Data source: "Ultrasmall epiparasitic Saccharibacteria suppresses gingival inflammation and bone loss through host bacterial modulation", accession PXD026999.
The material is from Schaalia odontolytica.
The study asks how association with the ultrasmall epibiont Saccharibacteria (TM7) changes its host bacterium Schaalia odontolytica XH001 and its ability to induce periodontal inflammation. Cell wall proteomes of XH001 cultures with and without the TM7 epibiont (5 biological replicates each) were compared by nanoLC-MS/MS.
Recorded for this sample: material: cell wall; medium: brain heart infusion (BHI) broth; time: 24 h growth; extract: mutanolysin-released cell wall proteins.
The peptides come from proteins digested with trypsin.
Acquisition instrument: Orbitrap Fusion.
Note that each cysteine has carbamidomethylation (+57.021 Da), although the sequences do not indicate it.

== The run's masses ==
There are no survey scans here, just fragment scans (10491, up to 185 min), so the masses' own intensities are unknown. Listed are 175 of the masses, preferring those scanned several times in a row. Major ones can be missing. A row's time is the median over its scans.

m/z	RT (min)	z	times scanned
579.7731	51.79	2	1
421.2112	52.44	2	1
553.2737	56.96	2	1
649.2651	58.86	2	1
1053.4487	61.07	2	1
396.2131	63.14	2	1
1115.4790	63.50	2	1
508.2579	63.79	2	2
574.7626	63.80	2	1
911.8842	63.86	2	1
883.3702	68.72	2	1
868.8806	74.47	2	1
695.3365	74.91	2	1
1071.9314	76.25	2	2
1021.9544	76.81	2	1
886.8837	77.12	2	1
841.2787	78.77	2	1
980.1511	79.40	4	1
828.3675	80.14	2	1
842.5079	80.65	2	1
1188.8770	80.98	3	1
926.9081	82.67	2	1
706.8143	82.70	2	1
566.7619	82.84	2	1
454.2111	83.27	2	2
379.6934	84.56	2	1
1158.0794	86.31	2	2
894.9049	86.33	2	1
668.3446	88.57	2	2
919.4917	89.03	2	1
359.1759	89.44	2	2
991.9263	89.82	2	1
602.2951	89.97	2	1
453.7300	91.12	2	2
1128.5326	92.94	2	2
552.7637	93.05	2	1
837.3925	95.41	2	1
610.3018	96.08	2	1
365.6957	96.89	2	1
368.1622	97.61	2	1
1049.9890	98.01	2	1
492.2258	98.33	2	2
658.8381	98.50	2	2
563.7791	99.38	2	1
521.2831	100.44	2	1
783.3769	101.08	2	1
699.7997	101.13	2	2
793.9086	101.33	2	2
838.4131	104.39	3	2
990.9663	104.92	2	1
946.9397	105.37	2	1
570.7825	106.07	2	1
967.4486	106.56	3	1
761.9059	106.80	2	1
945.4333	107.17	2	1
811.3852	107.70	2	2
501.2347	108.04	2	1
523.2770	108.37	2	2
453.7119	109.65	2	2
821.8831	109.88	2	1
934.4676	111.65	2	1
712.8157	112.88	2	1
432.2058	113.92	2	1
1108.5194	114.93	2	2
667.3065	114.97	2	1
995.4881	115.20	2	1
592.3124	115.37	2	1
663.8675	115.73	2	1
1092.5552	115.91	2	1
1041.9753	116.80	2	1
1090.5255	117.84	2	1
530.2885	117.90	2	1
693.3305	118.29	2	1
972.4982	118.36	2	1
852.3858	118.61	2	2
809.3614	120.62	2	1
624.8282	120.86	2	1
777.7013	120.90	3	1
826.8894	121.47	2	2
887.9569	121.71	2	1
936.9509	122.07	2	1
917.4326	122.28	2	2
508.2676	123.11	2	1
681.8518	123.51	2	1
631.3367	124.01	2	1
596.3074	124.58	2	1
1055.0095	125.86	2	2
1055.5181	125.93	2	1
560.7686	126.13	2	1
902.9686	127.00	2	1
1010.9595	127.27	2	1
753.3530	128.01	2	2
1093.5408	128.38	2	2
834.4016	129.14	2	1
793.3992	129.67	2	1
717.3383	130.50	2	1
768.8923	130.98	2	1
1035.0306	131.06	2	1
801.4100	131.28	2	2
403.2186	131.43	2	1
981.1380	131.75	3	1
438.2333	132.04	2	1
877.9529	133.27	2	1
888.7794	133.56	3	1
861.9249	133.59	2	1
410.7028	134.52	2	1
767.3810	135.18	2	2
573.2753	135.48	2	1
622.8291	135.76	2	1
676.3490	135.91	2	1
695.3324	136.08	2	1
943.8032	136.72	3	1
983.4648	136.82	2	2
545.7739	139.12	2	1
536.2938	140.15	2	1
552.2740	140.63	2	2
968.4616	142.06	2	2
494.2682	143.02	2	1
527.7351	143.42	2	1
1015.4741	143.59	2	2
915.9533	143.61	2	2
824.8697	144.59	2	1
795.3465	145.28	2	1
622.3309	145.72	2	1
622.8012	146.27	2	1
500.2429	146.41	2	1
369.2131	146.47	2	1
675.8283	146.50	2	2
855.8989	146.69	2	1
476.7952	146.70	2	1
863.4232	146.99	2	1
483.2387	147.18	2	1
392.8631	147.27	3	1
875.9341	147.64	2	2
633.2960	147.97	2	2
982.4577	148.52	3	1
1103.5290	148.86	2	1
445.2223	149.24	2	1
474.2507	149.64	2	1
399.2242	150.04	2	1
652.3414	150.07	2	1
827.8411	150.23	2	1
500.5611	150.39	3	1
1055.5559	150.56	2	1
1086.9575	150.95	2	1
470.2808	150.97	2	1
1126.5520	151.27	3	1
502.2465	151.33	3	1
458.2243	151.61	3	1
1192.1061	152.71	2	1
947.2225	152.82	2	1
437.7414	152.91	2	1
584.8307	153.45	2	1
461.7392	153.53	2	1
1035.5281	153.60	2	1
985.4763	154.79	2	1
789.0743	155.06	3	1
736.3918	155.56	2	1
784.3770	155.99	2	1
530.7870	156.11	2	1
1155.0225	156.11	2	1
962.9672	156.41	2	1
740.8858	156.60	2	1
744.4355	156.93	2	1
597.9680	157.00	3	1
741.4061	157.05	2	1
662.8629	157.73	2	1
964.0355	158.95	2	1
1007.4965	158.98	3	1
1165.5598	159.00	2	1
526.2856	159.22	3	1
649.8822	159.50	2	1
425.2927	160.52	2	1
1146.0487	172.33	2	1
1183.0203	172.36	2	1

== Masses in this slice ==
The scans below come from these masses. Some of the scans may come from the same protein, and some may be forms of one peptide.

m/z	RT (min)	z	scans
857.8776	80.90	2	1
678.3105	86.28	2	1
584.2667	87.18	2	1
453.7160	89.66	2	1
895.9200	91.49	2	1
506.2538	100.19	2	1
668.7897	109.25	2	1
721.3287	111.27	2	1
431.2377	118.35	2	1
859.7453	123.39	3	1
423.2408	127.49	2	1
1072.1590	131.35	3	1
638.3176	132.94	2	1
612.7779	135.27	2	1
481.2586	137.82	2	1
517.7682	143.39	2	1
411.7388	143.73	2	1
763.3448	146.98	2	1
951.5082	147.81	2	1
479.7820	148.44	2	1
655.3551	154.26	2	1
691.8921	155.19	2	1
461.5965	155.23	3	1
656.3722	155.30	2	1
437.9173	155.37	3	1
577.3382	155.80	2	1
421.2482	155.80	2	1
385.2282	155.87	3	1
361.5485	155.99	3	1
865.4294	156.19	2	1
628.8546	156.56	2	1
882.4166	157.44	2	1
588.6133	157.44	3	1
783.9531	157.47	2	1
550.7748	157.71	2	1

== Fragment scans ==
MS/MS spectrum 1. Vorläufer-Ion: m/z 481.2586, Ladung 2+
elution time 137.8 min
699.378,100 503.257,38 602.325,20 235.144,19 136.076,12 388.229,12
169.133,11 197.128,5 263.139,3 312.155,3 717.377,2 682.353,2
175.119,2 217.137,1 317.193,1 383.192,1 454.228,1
Annotation: y1 at 175.119 | y3 at 317.193 | y4 at 388.229 | y5 at 503.257 | y6 at 602.325 | y7 at 699.378 | b2 at 263.139 | y7-NH3 at 682.353 | a2 at 235.144 | internal VP-CO at 169.133 | internal VP at 197.128 | internal PVD at 312.155 | internal PVDA at 383.192 | internal PVDAA at 454.228 | immonium Y at 136.076
Rank 1: YVPVDAAAR [firm]
Protein: Amino acid ABC transporter substrate-binding protein (APY09_03255, A0A0V8RZA4)

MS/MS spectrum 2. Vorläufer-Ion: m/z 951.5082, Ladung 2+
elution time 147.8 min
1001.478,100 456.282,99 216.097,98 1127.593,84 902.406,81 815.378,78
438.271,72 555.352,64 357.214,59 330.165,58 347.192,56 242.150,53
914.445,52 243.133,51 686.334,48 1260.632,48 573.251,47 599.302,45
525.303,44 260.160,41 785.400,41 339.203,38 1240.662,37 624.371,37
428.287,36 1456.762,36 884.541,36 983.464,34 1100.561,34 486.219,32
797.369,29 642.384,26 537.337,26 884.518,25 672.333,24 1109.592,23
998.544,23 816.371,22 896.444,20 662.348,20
Annotation: y2 at 260.160 | y3 at 347.192 | y6 at 662.348 | y12 at 1260.632 | b4 at 357.214 | b5 at 456.282 | b6 at 555.352 | b7 at 642.384 | b11 at 998.544 | b12 at 1127.593 | b13 at 1240.662 | b15 at 1456.762 | y2-H2O at 242.150 | y2-NH3 at 243.133 | y3-NH3 at 330.165 | b4-H2O at 339.203 | b5-H2O at 438.271 | b6-H2O at 537.337 | b7-H2O at 624.371 | b12-H2O at 1109.592 | a5 at 428.287 | internal SQ at 216.097 | internal PTSAE at 486.219 | internal PTSAEI at 599.302
Rank 1: VSLGVVSPTSAEITDVSQL [firm]
Protein: Amino acid ABC transporter substrate-binding protein (APY09_03255, A0A0V8RZA4)

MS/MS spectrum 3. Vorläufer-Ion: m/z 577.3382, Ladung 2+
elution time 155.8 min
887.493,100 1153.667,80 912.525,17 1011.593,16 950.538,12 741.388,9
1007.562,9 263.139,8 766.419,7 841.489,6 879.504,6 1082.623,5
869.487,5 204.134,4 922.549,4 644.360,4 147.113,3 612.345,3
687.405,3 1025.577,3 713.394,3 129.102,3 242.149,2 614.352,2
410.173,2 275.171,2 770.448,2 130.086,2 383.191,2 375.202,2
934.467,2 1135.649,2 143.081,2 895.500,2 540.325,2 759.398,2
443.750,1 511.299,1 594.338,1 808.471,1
Annotation: y1 at 147.113 | y2 at 204.134 | y3 at 275.171 | y6 at 614.352 | y7 at 770.448 | y8 at 841.489 | y9 at 912.525 | y10 at 1011.593 | y11 at 1082.623 | b2 at 143.081 | b3 at 242.149 | b6 at 540.325 | b8 at 766.419 | b9 at 879.504 | b10 at 950.538 | b11 at 1007.562 | y1-H2O at 129.102 | y1-NH3 at 130.086 | y9-NH3 at 895.500 | b8-NH3^2 at 375.202 | a10 at 922.549 | p at 1153.667
Rank 1: AAVAARPELAGK [firm]
Protein: Cysteine synthase (cysK, A0A2I1I0L8)

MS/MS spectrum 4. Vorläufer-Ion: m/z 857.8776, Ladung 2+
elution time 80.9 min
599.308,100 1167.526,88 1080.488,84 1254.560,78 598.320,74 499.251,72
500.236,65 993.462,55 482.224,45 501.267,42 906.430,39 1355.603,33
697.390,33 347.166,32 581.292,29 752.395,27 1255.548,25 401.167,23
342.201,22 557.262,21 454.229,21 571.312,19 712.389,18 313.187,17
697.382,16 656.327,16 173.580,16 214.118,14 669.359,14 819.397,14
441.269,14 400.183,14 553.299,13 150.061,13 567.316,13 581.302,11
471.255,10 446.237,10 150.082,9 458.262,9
Annotation: y3 at 347.166 | y4 at 446.237 | y8 at 819.397 | y9 at 906.430 | y10 at 993.462 | y11 at 1080.488 | y12 at 1167.526 | y13 at 1254.560 | y14 at 1355.603 | internal QVGD at 400.183
Rank 1: SGGASTSSSSSSSAQVGDR [firm]
Protein: Amino acid ABC transporter substrate-binding protein (APY09_03255, A0A0V8RZA4)

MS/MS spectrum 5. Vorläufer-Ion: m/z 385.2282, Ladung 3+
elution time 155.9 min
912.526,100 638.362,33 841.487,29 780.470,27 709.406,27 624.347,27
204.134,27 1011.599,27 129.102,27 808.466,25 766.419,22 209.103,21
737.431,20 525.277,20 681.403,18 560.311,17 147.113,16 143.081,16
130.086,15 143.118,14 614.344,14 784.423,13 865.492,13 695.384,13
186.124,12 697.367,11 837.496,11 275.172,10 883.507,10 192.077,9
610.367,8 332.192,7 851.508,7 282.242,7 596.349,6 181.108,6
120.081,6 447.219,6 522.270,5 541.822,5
Same neutral mass as scan 3, in a different charge state and at about the same time. Recurring here: scan 3's b2, b8, y1, y2, y3, y8, y9 and y10.
Annotation: y1 at 147.113 | y2 at 204.134 | y3 at 275.172 | y8 at 841.487 | y9 at 912.526 | y10 at 1011.599 | y11^2 at 541.822 | b2 at 143.081 | b8 at 766.419 | y1-H2O at 129.102 | y1-NH3 at 130.086 | y2-H2O at 186.124
Rank 1: AAVAARPELAGK [firm]
Protein: Cysteine synthase (cysK, A0A2I1I0L8)

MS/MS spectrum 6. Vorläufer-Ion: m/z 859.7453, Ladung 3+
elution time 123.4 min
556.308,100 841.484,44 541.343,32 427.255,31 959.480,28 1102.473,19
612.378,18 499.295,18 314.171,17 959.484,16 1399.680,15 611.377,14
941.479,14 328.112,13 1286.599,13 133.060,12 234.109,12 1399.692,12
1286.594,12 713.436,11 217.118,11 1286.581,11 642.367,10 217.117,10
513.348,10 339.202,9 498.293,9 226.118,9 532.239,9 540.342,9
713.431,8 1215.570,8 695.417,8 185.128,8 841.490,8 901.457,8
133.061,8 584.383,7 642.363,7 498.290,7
Annotation: y1 at 133.061 | y2 at 234.109 | b2 at 185.128 | b10 at 959.484 | b13 at 1286.594 | b14 at 1399.680 | b10-H2O at 941.479
Rank 1: LAPVYGDAATPDDLVVEGGVDTTSTN [tentative]
Protein: Amino acid ABC transporter substrate-binding protein (APY09_03255, A0A0V8RZA4), if the peptide is right

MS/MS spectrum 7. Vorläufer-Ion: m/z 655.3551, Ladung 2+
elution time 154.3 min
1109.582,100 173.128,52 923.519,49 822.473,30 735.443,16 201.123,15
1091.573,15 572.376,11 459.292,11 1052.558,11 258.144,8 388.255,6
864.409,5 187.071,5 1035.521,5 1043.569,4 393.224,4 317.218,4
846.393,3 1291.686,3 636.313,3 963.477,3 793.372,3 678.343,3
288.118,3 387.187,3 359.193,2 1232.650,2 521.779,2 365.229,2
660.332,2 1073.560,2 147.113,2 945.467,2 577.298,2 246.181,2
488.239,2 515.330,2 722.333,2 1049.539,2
Annotation: y1 at 147.113 | y2 at 246.181 | y3 at 317.218 | y4 at 388.255 | y5 at 459.292 | y6 at 572.376 | y7 at 735.443 | y8 at 822.473 | y9 at 923.519 | y10 at 1052.558 | y11 at 1109.582 | b2 at 201.123 | b3 at 258.144 | b4 at 387.187 | b5 at 488.239 | y11-H2O at 1091.573 | a2 at 173.128 | a4 at 359.193 | internal GE at 187.071 | internal GET at 288.118
Rank 1: SLGETSYIAAAVK [firm]
Protein: Amino acid ABC transporter substrate-binding protein (APY09_03255, A0A0V8RZA4)

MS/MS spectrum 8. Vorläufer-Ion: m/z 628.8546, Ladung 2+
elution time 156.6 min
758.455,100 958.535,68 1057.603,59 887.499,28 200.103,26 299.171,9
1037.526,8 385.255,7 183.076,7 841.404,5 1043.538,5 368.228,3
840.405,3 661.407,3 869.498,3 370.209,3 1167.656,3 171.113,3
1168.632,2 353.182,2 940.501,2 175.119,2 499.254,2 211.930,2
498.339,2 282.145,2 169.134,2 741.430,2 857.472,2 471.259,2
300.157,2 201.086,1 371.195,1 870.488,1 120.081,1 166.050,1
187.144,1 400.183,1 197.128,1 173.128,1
Annotation: y1 at 175.119 | y3 at 385.255 | y4 at 498.339 | y5 at 661.407 | y6 at 758.455 | y7 at 887.499 | y8 at 958.535 | y9 at 1057.603 | b2 at 200.103 | b3 at 299.171 | b4 at 370.209 | b5 at 499.254 | y3-NH3 at 368.228 | y6-NH3 at 741.430 | y8-NH3^2 at 471.259 | y10-H2O at 1167.656 | y10-NH3 at 1168.632 | b2-NH3 at 183.076 | b3-NH3 at 282.145 | b4-NH3 at 353.182 | internal VA at 171.113 | internal AE at 201.086 | internal VAE at 300.157
Rank 1: AQVAEPYLPLR [firm]
Protein: Uridylate kinase (pyrH, A0A0V8RTE1)

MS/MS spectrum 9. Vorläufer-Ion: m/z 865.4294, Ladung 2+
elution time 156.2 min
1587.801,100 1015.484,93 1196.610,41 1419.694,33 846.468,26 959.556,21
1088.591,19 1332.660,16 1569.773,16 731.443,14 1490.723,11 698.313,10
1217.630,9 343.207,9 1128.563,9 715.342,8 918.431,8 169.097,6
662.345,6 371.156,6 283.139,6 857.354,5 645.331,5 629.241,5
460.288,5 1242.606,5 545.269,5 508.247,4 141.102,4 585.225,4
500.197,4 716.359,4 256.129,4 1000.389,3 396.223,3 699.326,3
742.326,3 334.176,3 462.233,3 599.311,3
Annotation: y4 at 460.288 | y7 at 731.443 | y8 at 846.468 | y9 at 959.556 | y10 at 1088.591 | y11 at 1217.630 | y12 at 1332.660 | y13 at 1419.694 | y14 at 1490.723 | y15 at 1587.801 | y15-H2O at 1569.773 | internal AP-CO at 141.102 | internal AP at 169.097 | internal PAS at 256.129 | internal PASD at 371.156 | internal PASDE at 500.197 | internal PASDEE at 629.241
Rank 1: AAPASDEELDSAITALR [good]
Protein: HIT domain-containing protein (FOC40_07160, A0A857A729)

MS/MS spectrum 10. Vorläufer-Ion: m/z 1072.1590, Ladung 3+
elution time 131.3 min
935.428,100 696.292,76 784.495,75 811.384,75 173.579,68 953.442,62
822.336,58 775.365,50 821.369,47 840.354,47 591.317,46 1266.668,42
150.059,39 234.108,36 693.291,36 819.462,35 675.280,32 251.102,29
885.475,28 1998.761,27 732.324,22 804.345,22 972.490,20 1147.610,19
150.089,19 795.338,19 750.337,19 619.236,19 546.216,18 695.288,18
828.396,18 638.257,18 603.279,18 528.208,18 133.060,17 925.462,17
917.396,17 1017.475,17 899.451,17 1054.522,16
Annotation: y1 at 133.060 | y2 at 234.108 | y6 at 638.257 | b6 at 750.337 | b7 at 821.369 | b9 at 1017.475 | b5-H2O at 619.236 | b6-H2O at 732.324 | b7-NH3 at 804.345 | a2 at 251.102
Rank 1: DYEQTLAPVYGDAATPDDLVVEGGVDTTSTN selected as M+1 [tentative]
Protein: Amino acid ABC transporter substrate-binding protein (APY09_03255, A0A0V8RZA4), if the peptide is right

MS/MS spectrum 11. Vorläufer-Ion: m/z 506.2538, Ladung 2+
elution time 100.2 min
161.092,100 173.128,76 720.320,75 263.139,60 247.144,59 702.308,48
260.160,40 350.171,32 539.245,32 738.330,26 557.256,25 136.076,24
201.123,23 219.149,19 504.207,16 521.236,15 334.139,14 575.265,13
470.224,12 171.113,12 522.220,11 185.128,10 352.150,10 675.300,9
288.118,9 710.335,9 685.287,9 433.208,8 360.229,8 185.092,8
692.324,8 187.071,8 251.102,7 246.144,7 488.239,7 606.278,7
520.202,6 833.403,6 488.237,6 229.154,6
Against scan 7, the neutral mass is about 298.20 Da lighter. The peaks in common include scan 7's b2 and b5. Moved by the same mass: that scan's y5 to 161.092 (y2 here).
Annotation: y2 at 161.092 | b2 at 201.123 | b5 at 488.237 | b6 at 575.265 | b7 at 738.330 | b5-H2O at 470.224 | b6-H2O at 557.256 | b7-H2O at 720.320 | b8-H2O at 833.403 | a2 at 173.128 | a7 at 710.335 | internal LG at 171.113 | internal IA at 185.128 | internal GE at 187.071 | internal SY at 251.102 | internal GET at 288.118 | internal TSY-H2O at 334.139 | internal TSY at 352.150 | immonium Y at 136.076
Rank 1: SLGETSYIAA [firm]
Protein: Amino acid ABC transporter substrate-binding protein (APY09_03255, A0A0V8RZA4)

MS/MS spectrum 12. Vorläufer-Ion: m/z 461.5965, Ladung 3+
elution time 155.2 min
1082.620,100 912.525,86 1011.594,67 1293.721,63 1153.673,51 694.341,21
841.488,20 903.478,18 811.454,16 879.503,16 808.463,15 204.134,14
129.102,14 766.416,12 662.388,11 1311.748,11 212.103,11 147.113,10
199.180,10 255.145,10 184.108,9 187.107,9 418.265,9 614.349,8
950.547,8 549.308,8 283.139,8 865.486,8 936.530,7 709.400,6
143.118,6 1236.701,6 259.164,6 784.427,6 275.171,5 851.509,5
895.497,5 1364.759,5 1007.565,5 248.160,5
Against scan 5, this peptide measures about 229.10 Da heavier. Shared peaks include that scan's y1, y2, y3, y8, y9 and y10.
Annotation: y1 at 147.113 | y2 at 204.134 | y3 at 275.171 | y6 at 614.349 | y8 at 841.488 | y9 at 912.525 | y10 at 1011.594 | y12 at 1153.673 | y14 at 1311.748 | y1-H2O at 129.102 | y2-NH3 at 187.107 | y9-NH3 at 895.497 | y13-H2O at 1236.701 | y14-H2O at 1293.721 | b3-H2O at 212.103 | b4-H2O at 283.139
Rank 1: AGTAAVAARPELAGK [firm]
Protein: Cysteine synthase (cysK, A0A2I1I0L8)

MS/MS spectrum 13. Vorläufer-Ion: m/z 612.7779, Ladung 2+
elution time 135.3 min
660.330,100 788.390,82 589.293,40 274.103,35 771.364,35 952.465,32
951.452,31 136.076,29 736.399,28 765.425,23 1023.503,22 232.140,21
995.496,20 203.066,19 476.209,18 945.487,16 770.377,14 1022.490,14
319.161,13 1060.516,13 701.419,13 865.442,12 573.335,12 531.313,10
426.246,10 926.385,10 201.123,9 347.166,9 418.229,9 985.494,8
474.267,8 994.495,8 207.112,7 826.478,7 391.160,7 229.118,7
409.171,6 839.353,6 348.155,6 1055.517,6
Annotation: y2 at 232.140 | y3 at 347.166 | y4 at 476.209 | y5 at 589.293 | y6 at 660.330 | y7 at 788.390 | y8 at 951.452 | y9 at 1022.490 | b2 at 203.066 | b3 at 274.103 | y7-H2O at 770.377 | y7-NH3 at 771.364 | immonium Y at 136.076
Rank 1: SDAYQALEDGR [firm]
Protein: Amino acid ABC transporter substrate-binding protein (APY09_03255, A0A0V8RZA4)

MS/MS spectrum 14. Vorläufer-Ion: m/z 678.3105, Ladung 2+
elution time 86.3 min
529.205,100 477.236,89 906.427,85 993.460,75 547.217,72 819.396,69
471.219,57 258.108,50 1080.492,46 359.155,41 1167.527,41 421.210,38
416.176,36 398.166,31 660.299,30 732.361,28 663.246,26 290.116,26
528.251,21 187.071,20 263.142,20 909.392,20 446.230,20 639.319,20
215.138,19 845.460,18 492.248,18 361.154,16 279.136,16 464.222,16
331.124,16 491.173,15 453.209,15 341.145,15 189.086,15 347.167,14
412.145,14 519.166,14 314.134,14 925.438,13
Against scan 4, this peptide measures about 359.13 Da lighter. The peaks in common include that scan's y3, y8, y9, y10, y11 and y12.
Annotation: y3 at 347.167 | y7 at 732.361 | y8 at 819.396 | y9 at 906.427 | y10 at 993.460 | y11 at 1080.492 | y12 at 1167.527 | b2 at 189.086 | b3-H2O at 258.108
Rank 1: TSSSSSSSAQVGDR [good]
Protein: Amino acid ABC transporter substrate-binding protein (APY09_03255, A0A0V8RZA4)

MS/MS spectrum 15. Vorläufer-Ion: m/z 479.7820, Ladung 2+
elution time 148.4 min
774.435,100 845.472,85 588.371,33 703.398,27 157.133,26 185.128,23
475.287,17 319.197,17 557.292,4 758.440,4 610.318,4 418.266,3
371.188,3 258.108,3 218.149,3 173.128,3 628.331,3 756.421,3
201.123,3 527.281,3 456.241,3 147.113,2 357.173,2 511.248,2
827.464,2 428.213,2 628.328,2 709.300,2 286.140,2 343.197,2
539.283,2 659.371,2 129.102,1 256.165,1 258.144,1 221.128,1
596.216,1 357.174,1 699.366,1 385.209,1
Annotation: y1 at 147.113 | y2 at 218.149 | y3 at 319.197 | y4 at 418.266 | y5 at 475.287 | y6 at 588.371 | y7 at 703.398 | y8 at 774.435 | y9 at 845.472 | b2 at 185.128 | b3 at 256.165 | b4 at 371.188 | y1-H2O at 129.102 | y2-NH3 at 201.123 | y7-H2O^2 at 343.197 | y8-H2O at 756.421 | y9-H2O at 827.464 | a2 at 157.133 | internal AAD at 258.108 | internal GVT at 258.144 | internal DLG at 286.140 | internal ADLG at 357.174 | internal DLGV at 385.209
Rank 1: IAADLGVTAK [firm]
Protein: Amino acid ABC transporter substrate-binding protein (APY09_03255, A0A0V8RZA4)

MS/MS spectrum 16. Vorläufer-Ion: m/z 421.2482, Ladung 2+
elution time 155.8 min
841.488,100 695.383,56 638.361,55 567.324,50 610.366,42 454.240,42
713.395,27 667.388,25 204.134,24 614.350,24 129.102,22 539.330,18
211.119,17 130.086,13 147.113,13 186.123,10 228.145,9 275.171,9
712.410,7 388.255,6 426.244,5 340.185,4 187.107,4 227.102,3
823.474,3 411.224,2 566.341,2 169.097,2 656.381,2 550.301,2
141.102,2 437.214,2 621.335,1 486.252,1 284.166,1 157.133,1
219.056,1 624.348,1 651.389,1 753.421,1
Relative to scan 3, the neutral mass is about 312.18 Da lighter. Recurring here: scan 3's y1, y2, y3 and y6. Moved by the same mass: scan 3's b6 to 228.145 (b2 here), b8 to 454.240 (b4 here), b9 to 567.324 (b5 here), b10 to 638.361 (b6 here), b11 to 695.383 (b7 here).
Annotation: y1 at 147.113 | y2 at 204.134 | y3 at 275.171 | y4 at 388.255 | y6 at 614.350 | b2 at 228.145 | b4 at 454.240 | b5 at 567.324 | b5^2 at 284.166 | b6 at 638.361 | b7 at 695.383 | y1-H2O at 129.102 | y1-NH3 at 130.086 | y2-H2O at 186.123 | y2-NH3 at 187.107 | y7-NH3 at 753.421 | b2-NH3 at 211.119 | b4-NH3 at 437.214 | b5-NH3 at 550.301 | b6-NH3 at 621.335 | a4 at 426.244 | a5 at 539.330 | a6 at 610.366 | a7 at 667.388 | p at 841.488 | internal PE at 227.102 | internal PEL at 340.185 | internal PELA at 411.224
Rank 1: ARPELAGK [firm]
Protein: Cysteine synthase (cysK, A0A2I1I0L8)

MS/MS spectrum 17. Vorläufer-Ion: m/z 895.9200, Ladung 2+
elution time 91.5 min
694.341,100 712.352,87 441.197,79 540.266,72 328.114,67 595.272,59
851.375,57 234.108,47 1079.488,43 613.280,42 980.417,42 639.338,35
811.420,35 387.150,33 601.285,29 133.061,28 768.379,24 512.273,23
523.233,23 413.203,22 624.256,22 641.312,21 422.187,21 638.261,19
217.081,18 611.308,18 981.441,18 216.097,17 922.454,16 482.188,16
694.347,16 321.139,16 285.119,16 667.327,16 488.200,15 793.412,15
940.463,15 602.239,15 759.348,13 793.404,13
Annotation: y1 at 133.061 | y2 at 234.108 | y3 at 321.139 | y4 at 422.187 | y5 at 523.233 | y6 at 638.261 | y9 at 851.375 | y10 at 980.417 | y11 at 1079.488 | b6 at 613.280 | b7 at 712.352 | b8 at 811.420 | b9 at 940.463 | y2-H2O at 216.097 | y2-NH3 at 217.081 | b5-H2O at 482.188 | b6-H2O at 595.272 | b7-H2O at 694.341 | b8-H2O at 793.412 | b9-H2O at 922.454 | internal PDD at 328.114 | internal PDDL at 441.197 | internal PDDLV at 540.266 | internal PDDLVV at 639.338
Rank 1: ATPDDLVVEGGVDTTSTN [firm]
Protein: Amino acid ABC transporter substrate-binding protein (APY09_03255, A0A0V8RZA4)

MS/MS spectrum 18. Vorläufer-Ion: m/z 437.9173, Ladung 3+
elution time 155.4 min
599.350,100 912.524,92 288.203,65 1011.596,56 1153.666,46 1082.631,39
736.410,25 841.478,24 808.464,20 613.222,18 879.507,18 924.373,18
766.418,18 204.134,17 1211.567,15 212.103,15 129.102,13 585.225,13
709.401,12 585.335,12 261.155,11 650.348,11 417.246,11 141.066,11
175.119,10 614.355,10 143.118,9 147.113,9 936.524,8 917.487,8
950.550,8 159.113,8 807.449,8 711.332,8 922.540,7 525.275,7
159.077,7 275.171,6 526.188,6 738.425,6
Relative to scan 12, this peptide measures about 71.04 Da lighter. The peaks in common include scan 12's y1, y2, y3, y6, y9, y10 and y12.
Annotation: y1 at 147.113 | y2 at 204.134 | y3 at 275.171 | y6 at 614.355 | y9 at 912.524 | y10 at 1011.596 | y11 at 1082.631 | y12 at 1153.666 | b2 at 159.077 | y1-H2O at 129.102 | b2-H2O at 141.066 | b3-H2O at 212.103
Rank 1: GTAAVAARPELAGK [firm]
Protein: Cysteine synthase (cysK, A0A2I1I0L8)

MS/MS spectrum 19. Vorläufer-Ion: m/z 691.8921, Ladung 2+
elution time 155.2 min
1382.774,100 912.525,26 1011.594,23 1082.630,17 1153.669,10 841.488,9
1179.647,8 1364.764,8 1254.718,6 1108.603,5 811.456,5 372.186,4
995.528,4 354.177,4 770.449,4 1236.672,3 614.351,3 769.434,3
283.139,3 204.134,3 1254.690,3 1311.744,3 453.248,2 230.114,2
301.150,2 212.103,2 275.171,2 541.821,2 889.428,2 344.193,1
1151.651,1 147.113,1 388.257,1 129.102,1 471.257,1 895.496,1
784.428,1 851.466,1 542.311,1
The same neutral mass as scan 12, at another charge and at about the same time. Shared peaks include scan 12's y2, y3, y6, y8, y9, y10, y12 and y14.
Annotation: y1 at 147.113 | y2 at 204.134 | y3 at 275.171 | y4 at 388.257 | y6 at 614.351 | y7 at 770.449 | y8 at 841.488 | y9 at 912.525 | y10 at 1011.594 | y11 at 1082.630 | y11^2 at 541.821 | y12 at 1153.669 | y13 at 1254.718 | y14 at 1311.744 | b3 at 230.114 | b4 at 301.150 | b5 at 372.186 | b6 at 471.257 | b9 at 769.434 | b11 at 995.528 | b12 at 1108.603 | b13 at 1179.647 | b14 at 1236.672 | y1-H2O at 129.102 | y9-NH3 at 895.496 | b3-H2O at 212.103 | b4-H2O at 283.139 | b5-H2O at 354.177 | b6-H2O at 453.248 | a5 at 344.193 | a13 at 1151.651 | p at 1382.774
Rank 1: AGTAAVAARPELAGK [firm]
Protein: Cysteine synthase (cysK, A0A2I1I0L8)

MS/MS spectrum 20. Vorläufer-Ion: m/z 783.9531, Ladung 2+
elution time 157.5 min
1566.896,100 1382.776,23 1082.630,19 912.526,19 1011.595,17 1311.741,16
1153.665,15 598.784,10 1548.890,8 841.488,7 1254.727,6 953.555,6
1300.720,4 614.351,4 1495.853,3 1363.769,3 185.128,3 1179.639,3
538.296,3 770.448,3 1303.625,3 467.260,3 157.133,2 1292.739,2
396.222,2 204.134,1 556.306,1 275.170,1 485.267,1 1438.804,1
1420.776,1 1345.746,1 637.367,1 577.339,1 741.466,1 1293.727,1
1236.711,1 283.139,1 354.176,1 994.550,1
Relative to scan 19, this peptide measures about 184.12 Da heavier. Recurring here: scan 19's y7, y8, y9, y10, y11, y12, y13 and y14. Moved by the same mass: scan 19's b4 to 485.267 (b6 here), b5 to 556.306 (b7 here), b9 to 953.555 (b11 here), b11 to 1179.639 (b13 here), b12 to 1292.739 (b14 here).
Annotation: y2 at 204.134 | y3 at 275.170 | y6 at 614.351 | y7 at 770.448 | y8 at 841.488 | y9 at 912.526 | y10 at 1011.595 | y11 at 1082.630 | y12 at 1153.665 | y12^2 at 577.339 | y13 at 1254.727 | y14 at 1311.741 | y15 at 1382.776 | y16 at 1495.853 | b2 at 185.128 | b6 at 485.267 | b7 at 556.306 | b11 at 953.555 | b13 at 1179.639 | b14 at 1292.739 | b15 at 1363.769 | b16 at 1420.776 | y10-NH3 at 994.550 | y13-H2O at 1236.711 | y14-H2O at 1293.727 | b5-H2O at 396.222 | b6-H2O at 467.260 | b7-H2O at 538.296 | b8-H2O at 637.367 | b15-H2O at 1345.746 | a2 at 157.133 | p at 1566.896
Rank 1: ALAGTAAVAARPELAGK [firm]
Protein: Cysteine synthase (cysK, A0A2I1I0L8)

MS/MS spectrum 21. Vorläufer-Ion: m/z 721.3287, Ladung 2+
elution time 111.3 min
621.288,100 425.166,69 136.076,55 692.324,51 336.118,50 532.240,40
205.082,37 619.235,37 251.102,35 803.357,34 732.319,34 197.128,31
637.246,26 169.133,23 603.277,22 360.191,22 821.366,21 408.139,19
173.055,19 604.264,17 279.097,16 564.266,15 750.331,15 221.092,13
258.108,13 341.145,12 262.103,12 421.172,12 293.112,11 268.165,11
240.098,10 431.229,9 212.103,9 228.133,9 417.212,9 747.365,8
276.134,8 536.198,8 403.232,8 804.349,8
Annotation: y2 at 205.082 | y3 at 262.103 | y4 at 425.166 | y6 at 621.288 | y7 at 692.324 | b2 at 279.097 | b3 at 408.139 | b4 at 536.198 | b5 at 637.246 | b6 at 750.331 | b7 at 821.366 | y6-H2O at 603.277 | b5-H2O at 619.235 | b6-H2O at 732.319 | b7-H2O at 803.357 | a2 at 251.102 | internal PV-CO at 169.133 | internal GD at 173.055 | internal PV at 197.128 | internal YG at 221.092 | internal EQ-H2O at 240.098 | internal EQ at 258.108 | internal APV at 268.165 | internal YE at 293.112 | internal YGD at 336.118 | internal PVY at 360.191 | internal PVYG at 417.212 | internal YEQ at 421.172 | internal APVY at 431.229 | internal PVYGD at 532.240 | immonium Y at 136.076
Rank 1: DYEQTLAPVYGDA [firm]
Protein: Amino acid ABC transporter substrate-binding protein (APY09_03255, A0A0V8RZA4)

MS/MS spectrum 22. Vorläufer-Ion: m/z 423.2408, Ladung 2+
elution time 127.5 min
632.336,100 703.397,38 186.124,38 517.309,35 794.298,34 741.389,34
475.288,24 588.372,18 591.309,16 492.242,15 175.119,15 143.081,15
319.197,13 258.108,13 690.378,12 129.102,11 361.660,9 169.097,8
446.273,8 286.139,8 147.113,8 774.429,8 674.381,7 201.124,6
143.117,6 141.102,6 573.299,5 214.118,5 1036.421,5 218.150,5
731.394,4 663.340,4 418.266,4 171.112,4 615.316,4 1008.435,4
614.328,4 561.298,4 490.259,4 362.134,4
Against scan 15, this peptide measures about 113.08 Da lighter. Shared peaks include scan 15's y1, y2, y3, y4, y5, y6, y7 and y8. Shifted by that mass: scan 15's b3 to 143.081 (b2 here), b4 to 258.108 (b3 here).
Annotation: y1 at 147.113 | y2 at 218.150 | y3 at 319.197 | y4 at 418.266 | y5 at 475.288 | y6 at 588.372 | y7 at 703.397 | y8 at 774.429 | b2 at 143.081 | b3 at 258.108 | y1-H2O at 129.102 | y2-NH3 at 201.124 | internal DLG at 286.139
Rank 1: AADLGVTAK [firm]
Protein: Amino acid ABC transporter substrate-binding protein (APY09_03255, A0A0V8RZA4)

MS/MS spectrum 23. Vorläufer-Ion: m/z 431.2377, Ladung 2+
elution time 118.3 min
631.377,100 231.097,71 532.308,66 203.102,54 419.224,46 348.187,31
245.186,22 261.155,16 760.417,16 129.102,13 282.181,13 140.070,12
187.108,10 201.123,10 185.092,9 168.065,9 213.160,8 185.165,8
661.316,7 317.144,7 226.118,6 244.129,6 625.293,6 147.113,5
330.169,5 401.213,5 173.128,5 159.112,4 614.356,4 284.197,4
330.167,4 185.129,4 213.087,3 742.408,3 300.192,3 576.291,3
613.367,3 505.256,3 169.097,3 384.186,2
Annotation: y1 at 147.113 | y2 at 261.155 | y3 at 348.187 | y4 at 419.224 | y5 at 532.308 | y6 at 631.377 | y7 at 760.417 | b2 at 231.097 | b3 at 330.167 | y1-H2O at 129.102 | y2-NH3 at 244.129 | y4-H2O at 401.213 | y6-H2O at 613.367 | y6-NH3 at 614.356 | y7-H2O at 742.408 | b2-H2O at 213.087 | a2 at 203.102 | internal LA at 185.129 | internal VL-CO at 185.165 | internal VL at 213.160 | internal VLA at 284.197
Rank 1: TEVLASNK [firm]
Protein: Amino acid ABC transporter substrate-binding protein (APY09_03255, A0A0V8RZA4)

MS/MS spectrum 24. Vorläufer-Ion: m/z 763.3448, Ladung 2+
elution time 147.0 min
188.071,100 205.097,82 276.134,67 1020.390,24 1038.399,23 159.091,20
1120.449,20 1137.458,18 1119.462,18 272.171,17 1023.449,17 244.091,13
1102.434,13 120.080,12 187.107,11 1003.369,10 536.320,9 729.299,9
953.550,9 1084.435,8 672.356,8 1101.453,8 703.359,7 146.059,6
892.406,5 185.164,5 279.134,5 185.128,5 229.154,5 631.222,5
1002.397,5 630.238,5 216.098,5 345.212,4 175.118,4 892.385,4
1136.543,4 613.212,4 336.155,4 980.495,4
Annotation: y1 at 205.097 | y2 at 276.134 | b3 at 244.091 | b10 at 1038.399 | b11 at 1137.458 | b10-H2O at 1020.390 | b11-H2O at 1119.462 | b11-NH3 at 1120.449 | a3 at 216.098 | internal IA at 185.128 | internal FST at 336.155 | immonium F at 120.080 | immonium W at 159.091
Rank 1: GDAFSTDNTEVIAW [good]
Protein: Amino acid ABC transporter substrate-binding protein (APY09_03255, A0A0V8RZA4)

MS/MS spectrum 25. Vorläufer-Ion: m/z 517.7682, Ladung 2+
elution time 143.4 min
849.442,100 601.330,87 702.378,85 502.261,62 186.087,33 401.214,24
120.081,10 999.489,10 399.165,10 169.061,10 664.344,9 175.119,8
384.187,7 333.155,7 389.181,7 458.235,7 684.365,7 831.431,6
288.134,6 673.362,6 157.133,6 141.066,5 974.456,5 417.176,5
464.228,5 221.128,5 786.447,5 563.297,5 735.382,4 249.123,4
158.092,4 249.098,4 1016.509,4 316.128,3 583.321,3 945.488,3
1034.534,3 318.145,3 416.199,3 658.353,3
Annotation: y1 at 175.119 | y3 at 401.214 | y4 at 502.261 | y5 at 601.330 | y6 at 702.378 | y7 at 849.442 | b2 at 186.087 | b3 at 333.155 | y3-NH3 at 384.187 | y5-H2O at 583.321 | y6-H2O at 684.365 | y7-H2O at 831.431 | b2-NH3 at 169.061 | b3-NH3 at 316.128 | b4-NH3 at 417.176 | a2 at 158.092 | internal FT-CO at 221.128 | internal FT at 249.123 | immonium F at 120.081
Rank 1: ANFTVTPER [firm]
Protein: Amino acid ABC transporter substrate-binding protein (APY09_03255, A0A0V8RZA4)

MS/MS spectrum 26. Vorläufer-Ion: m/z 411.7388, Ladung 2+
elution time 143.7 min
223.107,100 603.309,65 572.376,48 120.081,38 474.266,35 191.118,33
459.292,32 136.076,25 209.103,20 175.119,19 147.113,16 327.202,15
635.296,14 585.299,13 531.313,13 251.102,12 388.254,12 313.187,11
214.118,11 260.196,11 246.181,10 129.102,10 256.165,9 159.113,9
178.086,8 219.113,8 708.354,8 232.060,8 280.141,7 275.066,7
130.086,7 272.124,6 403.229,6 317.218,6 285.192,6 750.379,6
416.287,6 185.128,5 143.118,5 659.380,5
Compared with scan 7, this peptide measures about 487.23 Da lighter. Recurring here: that scan's y1, y2, y3, y4, y5 and y6.
Annotation: y1 at 147.113 | y2 at 246.181 | y3 at 317.218 | y4 at 388.254 | y5 at 459.292 | y6 at 572.376 | b2 at 251.102 | y1-H2O at 129.102 | y1-NH3 at 130.086 | a2 at 223.107 | p-NH3^2 at 403.229 | internal IA at 185.128 | internal AAA at 214.118 | internal IAA at 256.165 | internal AAAV at 313.187 | internal IAAA at 327.202 | immonium Y at 136.076
Rank 1: SYIAAAVK [firm]
Protein: Amino acid ABC transporter substrate-binding protein (APY09_03255, A0A0V8RZA4)

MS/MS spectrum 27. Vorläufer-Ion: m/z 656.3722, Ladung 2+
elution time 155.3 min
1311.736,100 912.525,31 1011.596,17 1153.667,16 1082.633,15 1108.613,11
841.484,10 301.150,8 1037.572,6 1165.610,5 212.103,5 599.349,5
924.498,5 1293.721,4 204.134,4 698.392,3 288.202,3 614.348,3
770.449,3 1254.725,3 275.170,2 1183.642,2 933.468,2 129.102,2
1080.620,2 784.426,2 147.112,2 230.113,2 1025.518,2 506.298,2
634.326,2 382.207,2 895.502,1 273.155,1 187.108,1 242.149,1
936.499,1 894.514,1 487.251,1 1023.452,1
Same neutral mass as scan 18, in a different charge state and at about the same time. The peaks in common include scan 18's y1, y2, y3, y6, y9, y10, y11 and y12.
Annotation: y1 at 147.112 | y2 at 204.134 | y3 at 275.170 | y6 at 614.348 | y7 at 770.449 | y8 at 841.484 | y9 at 912.525 | y10 at 1011.596 | y10^2 at 506.298 | y11 at 1082.633 | y12 at 1153.667 | b3 at 230.113 | b4 at 301.150 | b8 at 698.392 | b11 at 1037.572 | b12 at 1108.613 | y1-H2O at 129.102 | y2-NH3 at 187.108 | y9-H2O at 894.514 | y9-NH3 at 895.502 | b3-H2O at 212.103 | b5-H2O at 382.207 | a4 at 273.155 | a12 at 1080.620 | p at 1311.736 | internal AAV at 242.149
Rank 1: GTAAVAARPELAGK [firm]
Protein: Cysteine synthase (cysK, A0A2I1I0L8)

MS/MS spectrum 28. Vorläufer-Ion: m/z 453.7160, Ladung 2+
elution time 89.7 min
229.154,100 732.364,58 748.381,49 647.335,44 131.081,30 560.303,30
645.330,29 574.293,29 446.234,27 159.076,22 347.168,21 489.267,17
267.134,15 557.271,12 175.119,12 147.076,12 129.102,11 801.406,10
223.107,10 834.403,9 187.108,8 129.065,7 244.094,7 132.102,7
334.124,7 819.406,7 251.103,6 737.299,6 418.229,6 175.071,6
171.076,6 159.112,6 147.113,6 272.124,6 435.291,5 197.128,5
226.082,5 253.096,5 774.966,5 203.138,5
Annotation: y1 at 175.119 | y3 at 347.168 | y4 at 446.234 | y5 at 574.293 | y6 at 645.330 | y7 at 732.364 | b2 at 175.071 | y5-NH3 at 557.271 | b3-H2O at 244.094 | a2 at 147.076 | internal VGD at 272.124
Rank 1: SSSAQVGDR [firm]
Protein: Amino acid ABC transporter substrate-binding protein (APY09_03255, A0A0V8RZA4)

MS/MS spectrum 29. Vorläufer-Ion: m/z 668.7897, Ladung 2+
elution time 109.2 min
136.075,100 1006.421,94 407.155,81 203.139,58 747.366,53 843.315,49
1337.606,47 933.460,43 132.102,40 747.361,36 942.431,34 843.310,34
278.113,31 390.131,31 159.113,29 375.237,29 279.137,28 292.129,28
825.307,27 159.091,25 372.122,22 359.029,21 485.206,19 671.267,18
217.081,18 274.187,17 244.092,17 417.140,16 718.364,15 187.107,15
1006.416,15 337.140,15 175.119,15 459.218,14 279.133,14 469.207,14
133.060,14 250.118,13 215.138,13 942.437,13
Annotation: y1 at 132.102 | y2 at 203.139 | b3 at 407.155 | b7 at 843.315 | b3-NH3 at 390.131 | b7-H2O at 825.307 | immonium Y at 136.075
Rank 1: YDQYSDAYQAL [fair]
Protein: Amino acid ABC transporter substrate-binding protein (APY09_03255, A0A0V8RZA4), if the peptide is right

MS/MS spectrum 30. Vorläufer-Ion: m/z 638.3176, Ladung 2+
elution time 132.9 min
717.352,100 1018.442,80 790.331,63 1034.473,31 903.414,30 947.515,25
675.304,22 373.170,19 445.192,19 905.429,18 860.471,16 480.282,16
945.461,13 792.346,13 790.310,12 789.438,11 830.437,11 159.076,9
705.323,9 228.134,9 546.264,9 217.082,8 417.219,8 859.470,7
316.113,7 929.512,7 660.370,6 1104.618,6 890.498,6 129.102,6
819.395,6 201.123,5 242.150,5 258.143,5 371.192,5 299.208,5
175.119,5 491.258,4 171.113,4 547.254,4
Annotation: y1 at 175.119 | y8 at 792.346 | y9 at 905.429 | y10 at 1034.473 | b2 at 242.150 | b3 at 371.192
Rank 1: LQELASSAGEDR [tentative]; alternatively LQELSSAAGEDR [speculative]

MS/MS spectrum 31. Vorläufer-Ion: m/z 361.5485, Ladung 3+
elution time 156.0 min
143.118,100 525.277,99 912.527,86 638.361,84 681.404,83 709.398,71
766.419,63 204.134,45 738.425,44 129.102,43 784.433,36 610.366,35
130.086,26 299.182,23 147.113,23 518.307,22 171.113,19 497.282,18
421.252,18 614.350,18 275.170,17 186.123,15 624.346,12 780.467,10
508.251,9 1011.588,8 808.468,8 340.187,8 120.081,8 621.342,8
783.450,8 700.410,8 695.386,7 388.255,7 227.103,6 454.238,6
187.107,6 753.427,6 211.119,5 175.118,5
Against scan 3, the neutral mass is about 71.04 Da lighter. The peaks in common include that scan's y1, y2, y3, y6, y9 and y10. Shifted by that mass: that scan's b3 to 171.113 (b2 here), b8 to 695.386 (b7 here), b9 to 808.468 (b8 here).
Annotation: y1 at 147.113 | y2 at 204.134 | y3 at 275.170 | y4 at 388.255 | y6 at 614.350 | y8^2 at 421.252 | y9 at 912.527 | y10 at 1011.588 | b2 at 171.113 | b7 at 695.386 | b8 at 808.468 | y1-H2O at 129.102 | y1-NH3 at 130.086 | y2-H2O at 186.123 | y2-NH3 at 187.107 | y7-NH3 at 753.427 | a2 at 143.118 | a8 at 780.467 | internal AAR at 299.182 | internal PEL at 340.187 | internal ARPE at 454.238
Rank 1: AVAARPELAGK [firm]
Protein: Cysteine synthase (cysK, A0A2I1I0L8)

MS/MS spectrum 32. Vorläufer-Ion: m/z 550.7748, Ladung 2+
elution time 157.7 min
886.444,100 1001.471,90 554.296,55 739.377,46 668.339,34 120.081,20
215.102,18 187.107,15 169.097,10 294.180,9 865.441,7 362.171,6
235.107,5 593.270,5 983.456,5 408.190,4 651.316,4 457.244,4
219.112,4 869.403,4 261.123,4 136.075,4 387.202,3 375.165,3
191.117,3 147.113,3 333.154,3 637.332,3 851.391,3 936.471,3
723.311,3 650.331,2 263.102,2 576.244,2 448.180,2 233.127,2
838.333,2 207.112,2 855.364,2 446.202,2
Annotation: y1 at 147.113 | y2 at 294.180 | y3 at 457.244 | y4 at 554.296 | y5 at 668.339 | y6 at 739.377 | y7 at 886.444 | y8 at 1001.471 | b2 at 215.102 | b3 at 362.171 | y5-NH3 at 651.316 | y8-H2O at 983.456 | a2 at 187.107 | internal FA-CO at 191.117 | internal FA at 219.112 | internal PY-CO at 233.127 | internal DF-CO at 235.107 | internal PY at 261.123 | internal DF at 263.102 | internal FAN at 333.154 | internal NPY at 375.165 | internal PYF at 408.190 | internal ANPY at 446.202 | internal DFAN at 448.180 | immonium F at 120.081 | immonium Y at 136.075
Rank 1: VDFANPYFK [firm]
Protein: Amino acid ABC transporter substrate-binding protein (APY09_03255, A0A0V8RZA4)

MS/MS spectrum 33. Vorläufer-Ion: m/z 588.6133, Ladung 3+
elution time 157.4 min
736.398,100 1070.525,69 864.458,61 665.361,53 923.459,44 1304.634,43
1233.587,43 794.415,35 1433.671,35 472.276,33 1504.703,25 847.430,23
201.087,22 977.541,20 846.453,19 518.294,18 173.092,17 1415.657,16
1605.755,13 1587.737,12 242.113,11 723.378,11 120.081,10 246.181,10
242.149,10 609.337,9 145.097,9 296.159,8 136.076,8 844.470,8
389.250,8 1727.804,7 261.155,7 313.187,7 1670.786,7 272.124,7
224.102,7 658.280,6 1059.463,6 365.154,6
Annotation: y2 at 246.181 | y4 at 472.276 | y5 at 609.337 | y6 at 723.378 | y7 at 794.415 | y8 at 923.459 | y9 at 1070.525 | y10 at 1233.587 | y11 at 1304.634 | y12 at 1433.671 | y13 at 1504.703 | y14 at 1605.755 | y12-H2O at 1415.657 | y14-H2O at 1587.737 | b3-H2O at 242.113 | internal TA-CO at 145.097 | internal TA at 173.092 | internal AE at 201.087 | internal AEA at 272.124 | immonium F at 120.081 | immonium Y at 136.076
Rank 1: GTTAEAYFEANHPEVK [firm]
Protein: Amino acid ABC transporter substrate-binding protein (APY09_03255, A0A0V8RZA4)

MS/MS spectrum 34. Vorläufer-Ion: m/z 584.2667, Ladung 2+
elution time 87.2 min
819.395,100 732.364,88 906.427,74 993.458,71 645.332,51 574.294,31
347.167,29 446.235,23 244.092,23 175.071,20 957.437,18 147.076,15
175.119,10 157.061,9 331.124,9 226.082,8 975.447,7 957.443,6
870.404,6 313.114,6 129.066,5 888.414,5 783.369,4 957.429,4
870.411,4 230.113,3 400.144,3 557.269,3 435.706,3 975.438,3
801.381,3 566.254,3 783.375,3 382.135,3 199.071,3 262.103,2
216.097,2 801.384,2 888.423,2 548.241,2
Relative to scan 14, this peptide measures about 188.09 Da lighter. Shared peaks include scan 14's y3, y7, y8, y9 and y10.
Annotation: y1 at 175.119 | y3 at 347.167 | y4 at 446.235 | y5 at 574.294 | y6 at 645.332 | y7 at 732.364 | y8 at 819.395 | y9 at 906.427 | y10 at 993.458 | b2 at 175.071 | b3 at 262.103 | y5-NH3 at 557.269 | y8-H2O at 801.384 | y9-H2O at 888.414 | y10-H2O at 975.447 | b2-H2O at 157.061 | b3-H2O at 244.092 | b4-H2O at 331.124 | a2 at 147.076
Rank 1: SSSSSSAQVGDR [firm]
Protein: Amino acid ABC transporter substrate-binding protein (APY09_03255, A0A0V8RZA4)

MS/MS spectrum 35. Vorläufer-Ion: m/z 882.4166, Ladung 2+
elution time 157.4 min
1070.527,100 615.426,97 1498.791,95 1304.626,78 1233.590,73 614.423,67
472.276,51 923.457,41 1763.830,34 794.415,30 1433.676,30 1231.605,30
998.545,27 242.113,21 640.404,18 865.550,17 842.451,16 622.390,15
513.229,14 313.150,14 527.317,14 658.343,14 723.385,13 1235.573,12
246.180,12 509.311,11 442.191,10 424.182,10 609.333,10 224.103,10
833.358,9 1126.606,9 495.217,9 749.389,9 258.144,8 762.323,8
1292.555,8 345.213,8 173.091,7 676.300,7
Same neutral mass as scan 33, at another charge and at about the same time. Recurring here: that scan's y5, y6, y7, y8, y9, y10, y11 and y12.
Annotation: y2 at 246.180 | y4 at 472.276 | y5 at 609.333 | y6 at 723.385 | y7 at 794.415 | y8 at 923.457 | y9 at 1070.527 | y10 at 1233.590 | y11 at 1304.626 | y12 at 1433.676 | b12 at 1292.555 | b3-H2O at 242.113 | b4-H2O at 313.150 | b5-H2O at 442.191 | b6-H2O at 513.229 | b7-H2O at 676.300 | p at 1763.830 | internal TA at 173.091
Rank 1: GTTAEAYFEANHPEVK [firm]
Protein: Amino acid ABC transporter substrate-binding protein (APY09_03255, A0A0V8RZA4)

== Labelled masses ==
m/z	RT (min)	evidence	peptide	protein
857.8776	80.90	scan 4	SGGASTSSSSSSSAQVGDR	Amino acid ABC transporter substrate-binding protein (A0A0V8RZA4)
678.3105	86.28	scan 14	TSSSSSSSAQVGDR	Amino acid ABC transporter substrate-binding protein (A0A0V8RZA4)
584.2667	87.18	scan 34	SSSSSSAQVGDR	Amino acid ABC transporter substrate-binding protein (A0A0V8RZA4)
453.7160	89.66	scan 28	SSSAQVGDR	Amino acid ABC transporter substrate-binding protein (A0A0V8RZA4)
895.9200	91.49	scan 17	ATPDDLVVEGGVDTTSTN	Amino acid ABC transporter substrate-binding protein (A0A0V8RZA4)
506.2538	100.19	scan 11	SLGETSYIAA	Amino acid ABC transporter substrate-binding protein (A0A0V8RZA4)
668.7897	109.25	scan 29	YDQYSDAYQAL (uncertain)	Amino acid ABC transporter substrate-binding protein (A0A0V8RZA4), if the peptide is right
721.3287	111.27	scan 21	DYEQTLAPVYGDA	Amino acid ABC transporter substrate-binding protein (A0A0V8RZA4)
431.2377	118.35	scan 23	TEVLASNK	Amino acid ABC transporter substrate-binding protein (A0A0V8RZA4)
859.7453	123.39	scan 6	LAPVYGDAATPDDLVVEGGVDTTSTN (uncertain)	Amino acid ABC transporter substrate-binding protein (A0A0V8RZA4), if the peptide is right
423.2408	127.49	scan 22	AADLGVTAK	Amino acid ABC transporter substrate-binding protein (A0A0V8RZA4)
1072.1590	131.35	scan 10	DYEQTLAPVYGDAATPDDLVVEGGVDTTSTN selected as M+1 (uncertain)	Amino acid ABC transporter substrate-binding protein (A0A0V8RZA4), if the peptide is right
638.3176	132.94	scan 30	LQELASSAGEDR (only a guess)	-
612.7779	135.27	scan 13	SDAYQALEDGR	Amino acid ABC transporter substrate-binding protein (A0A0V8RZA4)
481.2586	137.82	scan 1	YVPVDAAAR	Amino acid ABC transporter substrate-binding protein (A0A0V8RZA4)
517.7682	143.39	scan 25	ANFTVTPER	Amino acid ABC transporter substrate-binding protein (A0A0V8RZA4)
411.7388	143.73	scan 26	SYIAAAVK	Amino acid ABC transporter substrate-binding protein (A0A0V8RZA4)
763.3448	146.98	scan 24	GDAFSTDNTEVIAW	Amino acid ABC transporter substrate-binding protein (A0A0V8RZA4)
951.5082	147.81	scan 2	VSLGVVSPTSAEITDVSQL	Amino acid ABC transporter substrate-binding protein (A0A0V8RZA4)
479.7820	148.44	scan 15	IAADLGVTAK	Amino acid ABC transporter substrate-binding protein (A0A0V8RZA4)
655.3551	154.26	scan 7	SLGETSYIAAAVK	Amino acid ABC transporter substrate-binding protein (A0A0V8RZA4)
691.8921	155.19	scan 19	AGTAAVAARPELAGK	cysK
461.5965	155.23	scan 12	AGTAAVAARPELAGK	cysK
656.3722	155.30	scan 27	GTAAVAARPELAGK	cysK
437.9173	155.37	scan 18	GTAAVAARPELAGK	cysK
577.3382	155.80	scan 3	AAVAARPELAGK	cysK
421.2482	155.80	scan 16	ARPELAGK	cysK
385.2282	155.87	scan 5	AAVAARPELAGK	cysK
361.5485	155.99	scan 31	AVAARPELAGK	cysK
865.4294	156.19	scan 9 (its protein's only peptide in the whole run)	AAPASDEELDSAITALR	HIT domain-containing protein (A0A857A729) (rests on one peptide)
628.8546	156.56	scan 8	AQVAEPYLPLR	pyrH
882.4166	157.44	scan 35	GTTAEAYFEANHPEVK	Amino acid ABC transporter substrate-binding protein (A0A0V8RZA4)
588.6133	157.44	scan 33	GTTAEAYFEANHPEVK	Amino acid ABC transporter substrate-binding protein (A0A0V8RZA4)
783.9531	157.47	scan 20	ALAGTAAVAARPELAGK	cysK
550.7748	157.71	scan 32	VDFANPYFK	Amino acid ABC transporter substrate-binding protein (A0A0V8RZA4)

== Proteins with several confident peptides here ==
- Scans 1, 2, 4, 7, 11, 13, 14, 15, 17, 21, 22, 23, 24, 25, 26, 28, 32, 33, 34 and 35: 19 peptides of Amino acid ABC transporter substrate-binding protein (APY09_03255, A0A0V8RZA4). These scans cover residues 31-49, 91-117, 123-131, 135-162, 172-187, 195-219, 232-244 and 270-300 of its 300 residues. Scans 6, 10 and 29 may belong here too.
- Scans 3, 5, 12, 16, 18, 19, 20, 27 and 31: 6 peptides of Cysteine synthase (cysK, A0A2I1I0L8). These scans cover residues 270-286 of its 310 residues.